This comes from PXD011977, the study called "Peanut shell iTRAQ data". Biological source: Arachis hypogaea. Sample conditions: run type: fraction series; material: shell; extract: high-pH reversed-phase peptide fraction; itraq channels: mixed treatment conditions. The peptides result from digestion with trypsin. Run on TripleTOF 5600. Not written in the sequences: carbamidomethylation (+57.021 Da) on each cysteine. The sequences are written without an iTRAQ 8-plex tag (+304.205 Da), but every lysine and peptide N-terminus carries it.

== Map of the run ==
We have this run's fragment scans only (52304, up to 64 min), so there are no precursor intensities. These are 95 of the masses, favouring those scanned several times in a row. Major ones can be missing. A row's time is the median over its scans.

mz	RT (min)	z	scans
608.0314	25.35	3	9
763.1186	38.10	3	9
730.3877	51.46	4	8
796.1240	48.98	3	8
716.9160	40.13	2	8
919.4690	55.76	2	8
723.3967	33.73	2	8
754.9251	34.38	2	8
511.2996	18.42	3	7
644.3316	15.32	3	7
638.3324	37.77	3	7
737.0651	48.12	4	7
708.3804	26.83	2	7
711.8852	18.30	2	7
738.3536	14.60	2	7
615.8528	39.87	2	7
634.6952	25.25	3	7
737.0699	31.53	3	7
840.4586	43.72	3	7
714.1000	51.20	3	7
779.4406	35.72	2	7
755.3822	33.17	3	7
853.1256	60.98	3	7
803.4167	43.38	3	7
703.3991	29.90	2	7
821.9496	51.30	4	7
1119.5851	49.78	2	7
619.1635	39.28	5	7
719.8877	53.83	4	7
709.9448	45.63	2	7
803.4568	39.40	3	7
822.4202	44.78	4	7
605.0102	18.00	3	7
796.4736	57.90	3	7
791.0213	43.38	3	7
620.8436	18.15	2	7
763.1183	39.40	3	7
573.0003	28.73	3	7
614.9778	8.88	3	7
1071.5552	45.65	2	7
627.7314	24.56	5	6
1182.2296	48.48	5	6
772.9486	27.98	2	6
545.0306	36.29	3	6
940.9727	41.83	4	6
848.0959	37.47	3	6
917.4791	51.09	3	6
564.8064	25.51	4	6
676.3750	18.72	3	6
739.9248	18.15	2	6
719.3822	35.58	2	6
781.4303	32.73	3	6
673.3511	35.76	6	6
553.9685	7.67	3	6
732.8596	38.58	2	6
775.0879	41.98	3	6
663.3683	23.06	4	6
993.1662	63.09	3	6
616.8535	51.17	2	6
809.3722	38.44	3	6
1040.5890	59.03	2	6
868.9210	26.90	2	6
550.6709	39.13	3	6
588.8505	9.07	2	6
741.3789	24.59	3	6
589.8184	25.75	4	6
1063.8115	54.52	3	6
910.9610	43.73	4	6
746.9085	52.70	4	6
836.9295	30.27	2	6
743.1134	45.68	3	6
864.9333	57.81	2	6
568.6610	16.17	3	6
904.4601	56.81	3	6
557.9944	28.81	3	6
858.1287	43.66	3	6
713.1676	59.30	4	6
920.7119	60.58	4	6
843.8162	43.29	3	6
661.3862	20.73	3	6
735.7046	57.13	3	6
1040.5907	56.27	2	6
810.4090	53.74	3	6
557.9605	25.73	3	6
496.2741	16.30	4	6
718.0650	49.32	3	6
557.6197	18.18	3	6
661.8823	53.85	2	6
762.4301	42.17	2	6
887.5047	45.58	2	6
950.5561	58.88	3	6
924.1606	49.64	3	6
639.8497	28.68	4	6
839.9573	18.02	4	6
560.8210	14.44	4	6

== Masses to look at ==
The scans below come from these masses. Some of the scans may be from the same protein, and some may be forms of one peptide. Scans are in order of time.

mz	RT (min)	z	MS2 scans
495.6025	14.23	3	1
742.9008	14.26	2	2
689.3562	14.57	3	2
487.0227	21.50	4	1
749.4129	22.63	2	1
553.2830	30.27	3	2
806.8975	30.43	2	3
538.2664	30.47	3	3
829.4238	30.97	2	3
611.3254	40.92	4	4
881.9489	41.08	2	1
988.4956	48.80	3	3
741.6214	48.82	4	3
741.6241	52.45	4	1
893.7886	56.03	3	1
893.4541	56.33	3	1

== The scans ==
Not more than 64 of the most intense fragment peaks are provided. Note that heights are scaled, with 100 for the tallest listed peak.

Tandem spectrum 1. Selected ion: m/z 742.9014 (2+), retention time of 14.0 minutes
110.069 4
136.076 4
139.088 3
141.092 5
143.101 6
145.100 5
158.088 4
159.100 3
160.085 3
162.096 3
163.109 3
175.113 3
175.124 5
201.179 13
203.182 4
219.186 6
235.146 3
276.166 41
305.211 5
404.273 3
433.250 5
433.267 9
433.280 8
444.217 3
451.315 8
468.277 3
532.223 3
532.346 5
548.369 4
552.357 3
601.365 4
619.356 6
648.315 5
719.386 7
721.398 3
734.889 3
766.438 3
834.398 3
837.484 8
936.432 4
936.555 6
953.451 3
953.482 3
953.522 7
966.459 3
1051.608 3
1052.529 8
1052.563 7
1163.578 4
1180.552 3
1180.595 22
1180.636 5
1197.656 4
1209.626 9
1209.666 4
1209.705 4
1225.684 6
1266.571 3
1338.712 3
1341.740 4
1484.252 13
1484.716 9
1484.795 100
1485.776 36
Fragment matches: 276.166 -> y_2, 305.211 -> whole tag, 433.267 -> b_1, 532.346 -> b_2, 601.365 -> b_3-H2O, 766.438 -> b_4, 837.484 -> b_5, 936.432 -> y_9-NH3, 936.555 -> b_6, 953.482 -> y_9, 1052.529 -> y_10, 1209.626 -> b_9, 1484.795 -> precursor
Rank 1: QVSFAVGTDTR - 99%
From: UDP-glucose 6-dehydrogenase (Ahy_A04g017558, A0A445DBF2)

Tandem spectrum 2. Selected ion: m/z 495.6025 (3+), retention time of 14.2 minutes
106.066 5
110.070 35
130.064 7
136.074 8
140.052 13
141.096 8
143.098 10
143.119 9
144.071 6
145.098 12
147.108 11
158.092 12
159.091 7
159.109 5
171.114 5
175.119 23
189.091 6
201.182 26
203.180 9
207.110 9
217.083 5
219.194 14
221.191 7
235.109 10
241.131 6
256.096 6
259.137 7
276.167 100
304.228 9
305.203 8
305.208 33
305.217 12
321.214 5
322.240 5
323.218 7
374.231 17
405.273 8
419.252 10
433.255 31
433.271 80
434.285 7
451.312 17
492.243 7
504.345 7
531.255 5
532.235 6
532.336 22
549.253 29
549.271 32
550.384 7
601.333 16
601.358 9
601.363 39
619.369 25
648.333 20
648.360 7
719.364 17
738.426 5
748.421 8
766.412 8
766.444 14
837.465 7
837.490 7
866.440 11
The same neutral mass as scan 1, in a different charge state and at about the same time. Recurring here: scan 1's b_1, b_2, b_4, b_5 and y_2.
Fragment matches: 143.119 -> AV-CO internal, 158.092 -> y_1-NH3, 171.114 -> AV internal, 175.119 -> y_1, 217.083 -> TD internal, 235.109 -> SF internal, 259.137 -> y_2-NH3, 276.167 -> y_2, 405.273 -> a_1, 433.271 -> b_1, 492.243 -> y_4, 504.345 -> a_2, 531.255 -> y_5-H2O, 532.235 -> y_5-NH3, 532.336 -> b_2, 549.271 -> y_5, 601.363 -> b_3-H2O, 619.369 -> b_3, 648.333 -> y_6, 719.364 -> y_7, 748.421 -> b_4-H2O, 766.444 -> b_4, 837.465 -> b_5, 866.440 -> y_8
Rank 1: QVSFAVGTDTR - 99%
From: UDP-glucose 6-dehydrogenase (Ahy_A04g017558, A0A445DBF2)

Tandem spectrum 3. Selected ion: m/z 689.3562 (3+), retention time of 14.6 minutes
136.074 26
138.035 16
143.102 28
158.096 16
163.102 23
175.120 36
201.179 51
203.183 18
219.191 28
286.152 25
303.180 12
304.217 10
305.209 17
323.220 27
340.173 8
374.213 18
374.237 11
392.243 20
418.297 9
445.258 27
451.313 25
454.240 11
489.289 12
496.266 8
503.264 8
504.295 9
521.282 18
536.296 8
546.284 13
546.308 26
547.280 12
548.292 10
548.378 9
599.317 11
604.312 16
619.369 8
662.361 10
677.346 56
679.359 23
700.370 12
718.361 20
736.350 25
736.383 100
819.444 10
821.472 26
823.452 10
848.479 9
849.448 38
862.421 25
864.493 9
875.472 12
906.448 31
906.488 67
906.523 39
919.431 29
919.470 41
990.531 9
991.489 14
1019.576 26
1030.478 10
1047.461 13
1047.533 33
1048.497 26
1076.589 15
Fragment matches: 175.120 -> y_1, 286.152 -> y_2-NH3, 303.180 -> y_2, 374.213 -> y_3, 392.243 -> b_1, 445.258 -> y_4, 521.282 -> b_2, 546.308 -> y_5, 677.346 -> y_6, 679.359 -> b_4, 718.361 -> b_5-H2O, 736.383 -> b_5, 821.472 -> a_6, 849.448 -> b_6, 862.421 -> y_8, 906.488 -> b_7, 919.431 -> y_9, 1019.576 -> b_8, 1030.478 -> y_11-NH3, 1076.589 -> b_9
Rank 1: SETGGLGLGAGGQMTAAQR - 99%
From: G-patch domain-containing protein (Ahy_B04g070542, A0A444ZHL7)

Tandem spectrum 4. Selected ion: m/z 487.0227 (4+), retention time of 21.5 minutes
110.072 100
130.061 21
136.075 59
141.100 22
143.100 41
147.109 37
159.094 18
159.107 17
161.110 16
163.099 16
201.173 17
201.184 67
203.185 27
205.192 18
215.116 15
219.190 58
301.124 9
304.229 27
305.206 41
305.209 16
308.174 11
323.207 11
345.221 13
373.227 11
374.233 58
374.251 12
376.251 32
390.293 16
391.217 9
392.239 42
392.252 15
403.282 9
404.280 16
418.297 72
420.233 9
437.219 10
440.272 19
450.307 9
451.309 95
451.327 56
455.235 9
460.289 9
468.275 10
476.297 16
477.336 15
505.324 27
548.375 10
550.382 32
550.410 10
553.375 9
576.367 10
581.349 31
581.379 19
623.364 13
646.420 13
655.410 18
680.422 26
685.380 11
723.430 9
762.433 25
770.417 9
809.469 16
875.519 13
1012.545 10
Fragment matches: 110.072 -> imm(H), 136.075 -> imm(Y), 308.174 -> GLH internal, 392.239 -> b_1, 451.327 -> y_1, 477.336 -> a_2, 505.324 -> b_2, 548.375 -> a_3, 576.367 -> b_3, 655.410 -> y_3, 762.433 -> b_5, 875.519 -> b_6
Rank 1: SLAEGLHYN(+0.98)GFK - 55%; or SLAEGLHYNGFK at M+1 - 40%
The 1 Da shift has two readings: isotope or deamidation.
From: DUF5110 domain-containing protein (Ahy_Scaffold1g107315, A0A444WVB5)

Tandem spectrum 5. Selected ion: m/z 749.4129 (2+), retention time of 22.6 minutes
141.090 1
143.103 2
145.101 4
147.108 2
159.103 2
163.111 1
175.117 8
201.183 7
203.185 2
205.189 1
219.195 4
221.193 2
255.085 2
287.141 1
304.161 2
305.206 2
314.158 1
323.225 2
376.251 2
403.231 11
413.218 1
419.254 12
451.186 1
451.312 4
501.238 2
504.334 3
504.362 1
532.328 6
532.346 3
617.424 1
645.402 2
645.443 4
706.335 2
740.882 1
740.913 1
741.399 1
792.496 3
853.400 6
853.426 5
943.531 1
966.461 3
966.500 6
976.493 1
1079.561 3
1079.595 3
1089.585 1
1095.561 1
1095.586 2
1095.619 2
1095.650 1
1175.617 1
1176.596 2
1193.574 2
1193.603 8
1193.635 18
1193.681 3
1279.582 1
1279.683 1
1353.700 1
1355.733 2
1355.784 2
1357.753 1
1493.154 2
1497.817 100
Fragment matches: 175.117 -> y_1, 287.141 -> y_2-NH3, 304.161 -> y_2, 403.231 -> y_3, 419.254 -> b_1, 501.238 -> y_4-NH3, 532.346 -> b_2, 617.424 -> a_3, 706.335 -> y_6, 740.913 -> precursor-NH3 2+, 792.496 -> b_4, 853.400 -> y_7, 966.500 -> y_8, 1079.561 -> y_9, 1095.586 -> b_7, 1497.817 -> precursor
Rank 1: NLIFSTDVER - 99%
From: a variant or close relative of UDP-glucose 6-dehydrogenase (Ahy_A04g017558, A0A445DBF2)

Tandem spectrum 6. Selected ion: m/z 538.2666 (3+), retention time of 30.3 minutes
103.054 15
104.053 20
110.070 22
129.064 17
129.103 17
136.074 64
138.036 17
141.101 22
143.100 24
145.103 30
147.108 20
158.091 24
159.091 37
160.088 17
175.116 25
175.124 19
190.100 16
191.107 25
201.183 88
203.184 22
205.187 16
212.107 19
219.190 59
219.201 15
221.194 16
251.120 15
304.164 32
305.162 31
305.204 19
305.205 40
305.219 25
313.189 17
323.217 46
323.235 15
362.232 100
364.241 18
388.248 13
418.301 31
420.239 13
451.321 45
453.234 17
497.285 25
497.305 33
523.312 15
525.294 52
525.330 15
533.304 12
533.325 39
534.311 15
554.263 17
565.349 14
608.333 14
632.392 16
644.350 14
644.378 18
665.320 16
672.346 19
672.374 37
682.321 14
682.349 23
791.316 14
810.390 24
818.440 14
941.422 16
Fragment matches: 104.053 -> imm(M), 136.074 -> imm(Y), 158.091 -> y_1-NH3, 175.116 -> y_1, 305.162 -> y_2-NH3, 362.232 -> b_1, 453.234 -> y_3, 497.305 -> a_2, 525.294 -> b_2, 554.263 -> y_4, 644.378 -> a_3, 665.320 -> y_5-NH3, 672.374 -> b_3, 682.321 -> y_5, 810.390 -> y_6, 941.422 -> y_7
Rank 1: GYFMQQTMFR - 99%
From: Lactoylglutathione lyase (Ahy_A03g016950, A0A445E4T5)

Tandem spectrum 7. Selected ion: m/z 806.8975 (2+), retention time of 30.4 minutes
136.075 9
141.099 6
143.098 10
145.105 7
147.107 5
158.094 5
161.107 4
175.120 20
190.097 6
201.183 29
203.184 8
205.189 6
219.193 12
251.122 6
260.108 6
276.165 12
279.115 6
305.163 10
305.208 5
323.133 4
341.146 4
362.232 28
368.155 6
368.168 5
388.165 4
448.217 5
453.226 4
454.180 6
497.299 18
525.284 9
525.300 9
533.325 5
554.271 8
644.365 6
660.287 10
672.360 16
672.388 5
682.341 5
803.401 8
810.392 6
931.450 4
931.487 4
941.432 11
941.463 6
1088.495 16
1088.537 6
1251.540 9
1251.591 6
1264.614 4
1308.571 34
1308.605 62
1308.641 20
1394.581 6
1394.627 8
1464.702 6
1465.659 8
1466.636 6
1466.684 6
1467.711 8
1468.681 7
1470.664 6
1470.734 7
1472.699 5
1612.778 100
Same neutral mass as scan 6, in a different charge state and at about the same time. Recurring here: that scan's b_1, b_2, b_3, y_1, y_3, y_4, y_6 and y_7.
Fragment matches: 136.075 -> imm(Y), 158.094 -> y_1-NH3, 175.120 -> y_1, 305.163 -> y_2-NH3, 362.232 -> b_1, 388.165 -> MQQ internal, 453.226 -> y_3, 497.299 -> a_2, 525.300 -> b_2, 554.271 -> y_4, 644.365 -> a_3, 672.360 -> b_3, 682.341 -> y_5, 803.401 -> b_4, 810.392 -> y_6, 931.450 -> b_5, 941.432 -> y_7, 1088.495 -> y_8, 1251.540 -> y_9, 1612.778 -> precursor
Rank 1: GYFMQQTMFR - 99%
From: Lactoylglutathione lyase (Ahy_A03g016950, A0A445E4T5)

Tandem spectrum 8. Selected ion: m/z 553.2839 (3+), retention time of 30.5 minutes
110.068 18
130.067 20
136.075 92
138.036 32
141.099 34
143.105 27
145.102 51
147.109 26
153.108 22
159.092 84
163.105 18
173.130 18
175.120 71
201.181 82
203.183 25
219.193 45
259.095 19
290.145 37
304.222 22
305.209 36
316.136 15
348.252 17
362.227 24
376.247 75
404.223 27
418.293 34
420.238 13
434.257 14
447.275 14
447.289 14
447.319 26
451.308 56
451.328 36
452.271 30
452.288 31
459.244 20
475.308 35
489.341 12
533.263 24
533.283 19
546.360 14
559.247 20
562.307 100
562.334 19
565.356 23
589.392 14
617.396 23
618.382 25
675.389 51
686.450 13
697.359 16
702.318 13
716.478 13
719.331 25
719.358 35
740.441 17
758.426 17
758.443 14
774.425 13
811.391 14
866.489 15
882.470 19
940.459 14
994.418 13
Fragment matches: 136.075 -> imm(Y), 159.092 -> imm(W), 175.120 -> y_1, 305.209 -> whole tag, 348.252 -> a_1, 376.247 -> b_1, 404.223 -> y_4, 447.289 -> b_2, 533.263 -> y_5, 562.307 -> b_3, 675.389 -> b_4, 702.318 -> y_6-NH3, 719.358 -> y_6, 758.443 -> b_5-H2O
Rank 1: AADLTYWESAAR - 99%
From: UDP-glucose 6-dehydrogenase (Ahy_A04g017558, A0A445DBF2)

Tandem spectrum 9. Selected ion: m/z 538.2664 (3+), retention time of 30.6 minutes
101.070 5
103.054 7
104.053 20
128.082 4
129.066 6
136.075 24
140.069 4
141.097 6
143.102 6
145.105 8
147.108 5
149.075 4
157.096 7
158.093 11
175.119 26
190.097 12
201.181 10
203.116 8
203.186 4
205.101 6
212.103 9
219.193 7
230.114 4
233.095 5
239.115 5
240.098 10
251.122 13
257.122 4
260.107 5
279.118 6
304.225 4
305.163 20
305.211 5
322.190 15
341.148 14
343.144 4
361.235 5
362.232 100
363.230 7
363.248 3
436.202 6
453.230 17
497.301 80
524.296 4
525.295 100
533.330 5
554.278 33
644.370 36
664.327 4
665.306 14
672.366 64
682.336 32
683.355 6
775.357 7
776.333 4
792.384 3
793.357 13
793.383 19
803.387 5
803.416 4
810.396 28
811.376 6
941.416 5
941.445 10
The same precursor as scan 6 and at about the same time. The peaks in common include scan 6's b_1, b_2, b_3, y_1, y_3, y_5 and y_6.
Fragment matches: 101.070 -> imm(Q), 104.053 -> imm(M), 136.075 -> imm(Y), 158.093 -> y_1-NH3, 175.119 -> y_1, 205.101 -> TM-CO internal, 212.103 -> QT-H2O internal, 230.114 -> QT internal, 233.095 -> TM internal, 251.122 -> FM-CO internal, 260.107 -> MQ internal, 279.118 -> FM internal, 305.163 -> y_2-NH3, 305.211 -> whole tag, 322.190 -> y_2, 362.232 -> b_1, 436.202 -> y_3-NH3, 453.230 -> y_3, 497.301 -> a_2, 525.295 -> b_2, 554.278 -> y_4, 644.370 -> a_3, 664.327 -> y_5-H2O, 665.306 -> y_5-NH3, 672.366 -> b_3, 682.336 -> y_5, 792.384 -> y_6-H2O, 793.357 -> y_6-NH3, 803.416 -> b_4, 810.396 -> y_6, 941.445 -> y_7
Rank 1: GYFMQQTMFR - 99%
From: Lactoylglutathione lyase (Ahy_A03g016950, A0A445E4T5)

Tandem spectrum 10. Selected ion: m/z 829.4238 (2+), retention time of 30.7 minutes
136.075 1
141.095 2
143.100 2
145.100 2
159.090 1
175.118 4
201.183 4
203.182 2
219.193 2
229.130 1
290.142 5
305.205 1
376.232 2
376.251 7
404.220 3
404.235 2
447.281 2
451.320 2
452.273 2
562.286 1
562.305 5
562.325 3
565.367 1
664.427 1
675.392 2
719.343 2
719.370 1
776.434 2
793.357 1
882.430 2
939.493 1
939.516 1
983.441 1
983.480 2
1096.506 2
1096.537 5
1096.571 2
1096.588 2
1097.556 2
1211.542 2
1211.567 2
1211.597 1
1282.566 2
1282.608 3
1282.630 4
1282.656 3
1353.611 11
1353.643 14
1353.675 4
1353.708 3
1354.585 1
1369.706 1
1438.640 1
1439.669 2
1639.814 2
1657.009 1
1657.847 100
The same neutral mass as scan 8, in a different charge state and at about the same time. Shared peaks include that scan's b_1, b_2, b_3, b_4, y_1, y_4 and y_6.
Fragment matches: 136.075 -> imm(Y), 159.090 -> imm(W), 175.118 -> y_1, 229.130 -> y_2-NH3, 376.251 -> b_1, 404.220 -> y_4, 447.281 -> b_2, 562.305 -> b_3, 675.392 -> b_4, 719.343 -> y_6, 776.434 -> b_5, 939.516 -> b_6, 983.441 -> y_8, 1096.537 -> y_9, 1211.567 -> y_10, 1282.608 -> y_11, 1657.847 -> precursor
Rank 1: AADLTYWESAAR - 99%
From: UDP-glucose 6-dehydrogenase (Ahy_A04g017558, A0A445DBF2)

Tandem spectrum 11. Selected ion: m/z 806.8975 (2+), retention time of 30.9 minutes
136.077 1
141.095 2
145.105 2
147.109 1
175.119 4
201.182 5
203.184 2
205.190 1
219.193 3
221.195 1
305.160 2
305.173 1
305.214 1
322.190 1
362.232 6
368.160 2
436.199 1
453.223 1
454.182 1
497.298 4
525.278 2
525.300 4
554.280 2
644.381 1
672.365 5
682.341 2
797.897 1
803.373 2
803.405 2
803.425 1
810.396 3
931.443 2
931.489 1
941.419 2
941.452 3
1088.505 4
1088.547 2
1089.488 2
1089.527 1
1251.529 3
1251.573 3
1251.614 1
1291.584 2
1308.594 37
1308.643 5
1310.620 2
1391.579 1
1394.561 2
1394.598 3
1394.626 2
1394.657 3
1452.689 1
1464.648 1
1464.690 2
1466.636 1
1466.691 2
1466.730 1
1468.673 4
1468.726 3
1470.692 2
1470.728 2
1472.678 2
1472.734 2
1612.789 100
Same precursor as scan 7 and at about the same time. Shared peaks include that scan's b_4, y_1, y_3, y_4, y_5, y_6, y_7 and y_8.
Fragment matches: 136.077 -> imm(Y), 175.119 -> y_1, 305.160 -> y_2-NH3, 305.214 -> whole tag, 322.190 -> y_2, 362.232 -> b_1, 436.199 -> y_3-NH3, 453.223 -> y_3, 497.298 -> a_2, 525.300 -> b_2, 554.280 -> y_4, 644.381 -> a_3, 672.365 -> b_3, 682.341 -> y_5, 797.897 -> precursor-H2O 2+, 803.405 -> b_4, 810.396 -> y_6, 941.419 -> y_7, 1088.505 -> y_8, 1251.573 -> y_9, 1612.789 -> precursor
Rank 1: GYFMQQTMFR - 99%
From: Lactoylglutathione lyase (Ahy_A03g016950, A0A445E4T5)

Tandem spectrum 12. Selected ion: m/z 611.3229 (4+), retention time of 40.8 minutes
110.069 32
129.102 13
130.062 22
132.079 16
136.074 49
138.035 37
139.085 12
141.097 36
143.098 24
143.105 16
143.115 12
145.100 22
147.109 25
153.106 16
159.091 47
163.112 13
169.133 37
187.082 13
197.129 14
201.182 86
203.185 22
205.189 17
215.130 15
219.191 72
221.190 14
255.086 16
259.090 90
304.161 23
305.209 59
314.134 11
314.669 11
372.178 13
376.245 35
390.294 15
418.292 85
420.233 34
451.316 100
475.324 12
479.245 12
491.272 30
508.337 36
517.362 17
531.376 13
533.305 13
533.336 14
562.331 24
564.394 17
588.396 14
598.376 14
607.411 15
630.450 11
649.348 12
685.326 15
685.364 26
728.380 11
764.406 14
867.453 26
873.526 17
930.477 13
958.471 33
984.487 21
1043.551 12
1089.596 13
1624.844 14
Fragment matches: 110.069 -> imm(H), 159.091 -> imm(W), 305.209 -> whole tag, 314.669 -> b_3 2+, 420.233 -> b_1, 451.316 -> y_1, 491.272 -> b_2, 598.376 -> y_2, 685.364 -> b_4, 958.471 -> b_6
Rank 1: DAHGICILTEWDEFK - 99%
From: UDP-glucose 6-dehydrogenase (Ahy_A04g017558, A0A445DBF2)

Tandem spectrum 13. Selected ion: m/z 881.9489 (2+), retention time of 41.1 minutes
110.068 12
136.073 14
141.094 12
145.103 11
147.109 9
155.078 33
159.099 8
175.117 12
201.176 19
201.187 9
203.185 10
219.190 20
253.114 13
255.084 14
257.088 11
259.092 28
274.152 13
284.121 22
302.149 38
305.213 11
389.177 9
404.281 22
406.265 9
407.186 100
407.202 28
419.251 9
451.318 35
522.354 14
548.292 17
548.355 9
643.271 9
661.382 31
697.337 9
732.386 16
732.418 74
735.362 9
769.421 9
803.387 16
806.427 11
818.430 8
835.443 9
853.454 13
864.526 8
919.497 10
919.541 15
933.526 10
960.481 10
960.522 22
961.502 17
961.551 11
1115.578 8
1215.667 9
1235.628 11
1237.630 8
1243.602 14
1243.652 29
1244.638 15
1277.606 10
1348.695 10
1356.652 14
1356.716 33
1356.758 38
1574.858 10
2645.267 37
Fragment matches: 253.114 -> y_2, 284.121 -> PGE internal, 302.149 -> PGF internal, 305.213 -> whole tag, 389.177 -> y_4-H2O, 407.186 -> y_4, 419.251 -> b_1, 548.292 -> b_2, 661.382 -> b_3, 732.418 -> b_4, 803.387 -> y_8, 960.522 -> b_6, 1243.652 -> b_9, 1356.716 -> b_10
Rank 1: NELAPMPGEIPGFS - 99%
From: G-patch domain-containing protein (Ahy_B04g070542, A0A444ZHL7)

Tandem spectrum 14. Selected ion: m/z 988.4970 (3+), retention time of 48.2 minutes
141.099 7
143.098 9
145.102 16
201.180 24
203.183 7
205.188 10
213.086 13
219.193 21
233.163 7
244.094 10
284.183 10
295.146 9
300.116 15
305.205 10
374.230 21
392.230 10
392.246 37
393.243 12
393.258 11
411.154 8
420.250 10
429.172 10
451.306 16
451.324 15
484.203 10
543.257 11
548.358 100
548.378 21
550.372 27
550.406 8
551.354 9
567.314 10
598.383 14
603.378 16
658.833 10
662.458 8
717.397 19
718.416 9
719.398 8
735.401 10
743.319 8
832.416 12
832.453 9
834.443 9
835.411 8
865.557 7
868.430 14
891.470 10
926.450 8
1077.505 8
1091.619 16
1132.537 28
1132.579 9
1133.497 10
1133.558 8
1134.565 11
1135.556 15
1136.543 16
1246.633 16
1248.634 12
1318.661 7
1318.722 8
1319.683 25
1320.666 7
Fragment matches: 392.246 -> a_1, 420.250 -> b_1, 451.324 -> y_1, 567.314 -> b_2, 735.401 -> b_4-H2O, 865.557 -> y_5, 1091.619 -> y_7-NH3
Rank 1: DFVSN(+0.98)GVDGIWNDMNEPAVFK - 70%; or DFVSNGVDGIWNDMNEPAVFK at M+1 - 10%
The 1 Da shift has two readings: isotope or deamidation.
From: DUF5110 domain-containing protein (Ahy_Scaffold1g107315, A0A444WVB5)

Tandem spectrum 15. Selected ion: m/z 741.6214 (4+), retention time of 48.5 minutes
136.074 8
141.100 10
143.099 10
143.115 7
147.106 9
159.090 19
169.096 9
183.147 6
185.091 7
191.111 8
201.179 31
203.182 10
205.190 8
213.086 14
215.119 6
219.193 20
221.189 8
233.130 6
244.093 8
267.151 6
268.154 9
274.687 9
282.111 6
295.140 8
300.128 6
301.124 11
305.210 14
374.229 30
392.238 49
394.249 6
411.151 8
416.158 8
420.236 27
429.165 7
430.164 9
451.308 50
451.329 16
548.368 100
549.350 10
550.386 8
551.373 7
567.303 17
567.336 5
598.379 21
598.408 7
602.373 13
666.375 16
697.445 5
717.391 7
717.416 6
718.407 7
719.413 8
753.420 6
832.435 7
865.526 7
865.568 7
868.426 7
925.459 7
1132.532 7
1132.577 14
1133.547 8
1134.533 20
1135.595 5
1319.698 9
Fragment matches: 159.090 -> imm(W), 305.210 -> whole tag, 392.238 -> a_1, 420.236 -> b_1, 451.308 -> y_1, 567.303 -> b_2, 598.379 -> y_2, 666.375 -> b_3, 697.445 -> y_3, 753.420 -> b_4, 865.526 -> y_5, 868.426 -> b_5, 925.459 -> b_6
Rank 1: DFVSN(+0.98)GVDGIWNDMNEPAVFK - 85%
From: DUF5110 domain-containing protein (Ahy_Scaffold1g107315, A0A444WVB5)

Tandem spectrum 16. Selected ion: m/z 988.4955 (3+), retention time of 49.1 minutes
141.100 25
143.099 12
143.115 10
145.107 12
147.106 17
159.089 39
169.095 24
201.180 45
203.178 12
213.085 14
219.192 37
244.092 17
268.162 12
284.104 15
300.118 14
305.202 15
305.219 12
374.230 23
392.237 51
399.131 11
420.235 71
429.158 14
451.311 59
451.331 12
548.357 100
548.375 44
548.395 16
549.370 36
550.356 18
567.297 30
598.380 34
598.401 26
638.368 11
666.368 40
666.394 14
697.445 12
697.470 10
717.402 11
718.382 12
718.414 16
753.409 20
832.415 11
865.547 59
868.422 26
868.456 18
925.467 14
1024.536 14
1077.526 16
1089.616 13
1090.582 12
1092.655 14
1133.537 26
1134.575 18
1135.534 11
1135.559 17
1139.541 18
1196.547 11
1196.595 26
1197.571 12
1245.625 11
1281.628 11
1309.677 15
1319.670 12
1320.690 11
The same neutral mass as scan 15, at another charge. The peaks in common include scan 15's b_2, b_3, b_4, b_5, b_6, y_1, y_2 and y_3.
Fragment matches: 159.089 -> imm(W), 268.162 -> PAV internal, 392.237 -> a_1, 420.235 -> b_1, 451.311 -> y_1, 567.297 -> b_2, 598.380 -> y_2, 638.368 -> a_3, 666.368 -> b_3, 697.445 -> y_3, 753.409 -> b_4, 865.547 -> y_5, 868.422 -> b_5, 925.467 -> b_6, 1024.536 -> b_7, 1139.541 -> b_8, 1196.595 -> b_9, 1309.677 -> b_10
Rank 1: DFVSN(+0.98)GVDGIWNDMNEPAVFK - 98%
From: DUF5110 domain-containing protein (Ahy_Scaffold1g107315, A0A444WVB5)

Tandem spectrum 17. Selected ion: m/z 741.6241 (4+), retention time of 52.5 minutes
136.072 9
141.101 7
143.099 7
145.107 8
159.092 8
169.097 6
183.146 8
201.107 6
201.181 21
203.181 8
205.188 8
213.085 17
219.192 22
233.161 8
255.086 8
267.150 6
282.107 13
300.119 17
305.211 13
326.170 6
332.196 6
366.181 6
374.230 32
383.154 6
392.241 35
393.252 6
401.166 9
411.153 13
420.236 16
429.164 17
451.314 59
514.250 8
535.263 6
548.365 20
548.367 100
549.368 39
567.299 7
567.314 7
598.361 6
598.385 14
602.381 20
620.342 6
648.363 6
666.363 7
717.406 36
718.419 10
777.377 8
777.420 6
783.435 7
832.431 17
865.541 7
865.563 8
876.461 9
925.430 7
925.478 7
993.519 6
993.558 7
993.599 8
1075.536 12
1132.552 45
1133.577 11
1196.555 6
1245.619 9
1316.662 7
The same neutral mass as scan 16, in a different charge state, but 3 min later. Shared peaks include that scan's b_1, y_1, y_2 and y_5.
Fragment matches: 159.092 -> imm(W), 305.211 -> whole tag, 392.241 -> a_1, 420.236 -> b_1, 451.314 -> y_1, 567.314 -> b_2, 598.385 -> y_2, 620.342 -> y_8 2+, 648.363 -> b_3-H2O, 865.541 -> y_5, 1196.555 -> b_9
Rank 1: DFVSN(+0.98)GVDGIWNDMNEPAVFK - 60%; or DFVSNGVDGIWNDMNEPAVFK at M+1 - 10%
The 1 Da shift has two readings: isotope or deamidation.
From: DUF5110 domain-containing protein (Ahy_Scaffold1g107315, A0A444WVB5), if the peptide is right

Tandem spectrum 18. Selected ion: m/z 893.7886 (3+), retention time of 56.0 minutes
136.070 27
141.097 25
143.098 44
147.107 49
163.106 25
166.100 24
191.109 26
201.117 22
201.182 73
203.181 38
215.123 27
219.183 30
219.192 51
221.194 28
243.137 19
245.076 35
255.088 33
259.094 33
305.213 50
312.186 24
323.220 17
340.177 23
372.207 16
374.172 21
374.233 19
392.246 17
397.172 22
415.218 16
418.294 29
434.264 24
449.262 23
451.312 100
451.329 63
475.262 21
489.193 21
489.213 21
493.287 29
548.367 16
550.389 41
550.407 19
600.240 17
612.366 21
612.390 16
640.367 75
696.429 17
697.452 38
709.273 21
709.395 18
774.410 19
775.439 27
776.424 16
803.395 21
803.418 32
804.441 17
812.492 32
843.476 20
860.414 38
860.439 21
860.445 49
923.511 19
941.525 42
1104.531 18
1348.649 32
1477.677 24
Fragment matches: 305.213 -> whole tag, 374.172 -> PFE internal, 392.246 -> b_1, 451.312 -> y_1, 493.287 -> b_2, 550.389 -> y_2, 612.366 -> a_3, 640.367 -> b_3, 697.452 -> y_3, 803.418 -> b_4, 812.492 -> y_4, 860.445 -> b_5, 923.511 -> y_5-H2O, 941.525 -> y_5, 1348.649 -> b_9, 1477.677 -> b_10
Rank 1: STFYGPFEDEFLEDFVK at M+1 - 99%
From: Thioredoxin domain-containing protein (Ahy_B01g052327, A0A445APB3)

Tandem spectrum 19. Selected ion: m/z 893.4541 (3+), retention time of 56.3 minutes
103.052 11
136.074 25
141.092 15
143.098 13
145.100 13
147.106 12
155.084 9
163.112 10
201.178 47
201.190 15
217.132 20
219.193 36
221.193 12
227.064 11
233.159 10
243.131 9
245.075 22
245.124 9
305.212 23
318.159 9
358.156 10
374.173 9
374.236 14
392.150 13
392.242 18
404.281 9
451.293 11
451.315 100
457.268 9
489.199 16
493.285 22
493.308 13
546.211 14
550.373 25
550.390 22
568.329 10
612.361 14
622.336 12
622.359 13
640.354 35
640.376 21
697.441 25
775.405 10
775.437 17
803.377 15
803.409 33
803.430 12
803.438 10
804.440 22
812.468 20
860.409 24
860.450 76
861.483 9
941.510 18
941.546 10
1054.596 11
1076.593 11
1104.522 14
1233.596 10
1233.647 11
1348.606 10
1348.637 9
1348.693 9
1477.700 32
Fragment matches: 136.074 -> imm(Y), 217.132 -> PF-CO internal, 227.064 -> ED-H2O internal, 243.131 -> LE internal, 245.075 -> ED internal, 245.124 -> PF internal, 305.212 -> whole tag, 358.156 -> LED internal, 392.242 -> b_1, 451.315 -> y_1, 493.285 -> b_2, 550.390 -> y_2, 612.361 -> a_3, 622.359 -> b_3-H2O, 640.354 -> b_3, 697.441 -> y_3, 803.430 -> b_4, 812.468 -> y_4, 860.450 -> b_5, 941.510 -> y_5, 1054.596 -> y_6, 1233.596 -> b_8, 1348.637 -> b_9, 1477.700 -> b_10
Rank 1: STFYGPFEDEFLEDFVK - 99%
From: Thioredoxin domain-containing protein (Ahy_B01g052327, A0A445APB3)

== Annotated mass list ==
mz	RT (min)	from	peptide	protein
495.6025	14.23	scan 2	QVSFAVGTDTR	UDP-glucose 6-dehydrogenase (A0A445DBF2)
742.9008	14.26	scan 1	QVSFAVGTDTR	UDP-glucose 6-dehydrogenase (A0A445DBF2)
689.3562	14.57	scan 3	SETGGLGLGAGGQMTAAQR	G-patch domain-containing protein (A0A444ZHL7)
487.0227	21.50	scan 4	SLAEGLHYN(+0.98)GFK (uncertain)	DUF5110 domain-containing protein (A0A444WVB5)
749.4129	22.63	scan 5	NLIFSTDVER	a variant or close relative of UDP-glucose 6-dehydrogenase (A0A445DBF2)
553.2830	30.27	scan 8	AADLTYWESAAR	UDP-glucose 6-dehydrogenase (A0A445DBF2)
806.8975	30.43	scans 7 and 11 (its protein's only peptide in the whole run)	GYFMQQTMFR	Lactoylglutathione lyase (A0A445E4T5) (rests on one peptide)
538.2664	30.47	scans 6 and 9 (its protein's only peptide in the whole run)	GYFMQQTMFR	Lactoylglutathione lyase (A0A445E4T5) (rests on one peptide)
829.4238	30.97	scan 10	AADLTYWESAAR	UDP-glucose 6-dehydrogenase (A0A445DBF2)
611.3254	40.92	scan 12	DAHGICILTEWDEFK	UDP-glucose 6-dehydrogenase (A0A445DBF2)
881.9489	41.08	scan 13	NELAPMPGEIPGFS	G-patch domain-containing protein (A0A444ZHL7)
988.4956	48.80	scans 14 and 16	DFVSN(+0.98)GVDGIWNDMNEPAVFK	DUF5110 domain-containing protein (A0A444WVB5)
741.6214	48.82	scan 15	DFVSN(+0.98)GVDGIWNDMNEPAVFK	DUF5110 domain-containing protein (A0A444WVB5)
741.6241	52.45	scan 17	DFVSN(+0.98)GVDGIWNDMNEPAVFK (uncertain)	DUF5110 domain-containing protein (A0A444WVB5), if the peptide is right
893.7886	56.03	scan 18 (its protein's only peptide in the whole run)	STFYGPFEDEFLEDFVK at M+1	Thioredoxin domain-containing protein (A0A445APB3) (rests on one peptide)
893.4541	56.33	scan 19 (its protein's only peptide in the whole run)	STFYGPFEDEFLEDFVK	Thioredoxin domain-containing protein (A0A445APB3) (rests on one peptide)

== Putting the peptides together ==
- Scans 1, 2, 5, 8, 10 and 12: 4 peptides of UDP-glucose 6-dehydrogenase (Ahy_A04g017558, A0A445DBF2) or of its close relatives.
- Scans 3 and 13: 2 peptides of G-patch domain-containing protein (Ahy_B04g070542, A0A444ZHL7). These scans cover residues 213-231 and 385-398 of its 398 residues.
- Scans 4, 14, 15 and 16: 2 peptides of DUF5110 domain-containing protein (Ahy_Scaffold1g107315, A0A444WVB5). These scans cover residues 304-315 and 380-400 of its 1038 residues. Scan 17 may belong here too.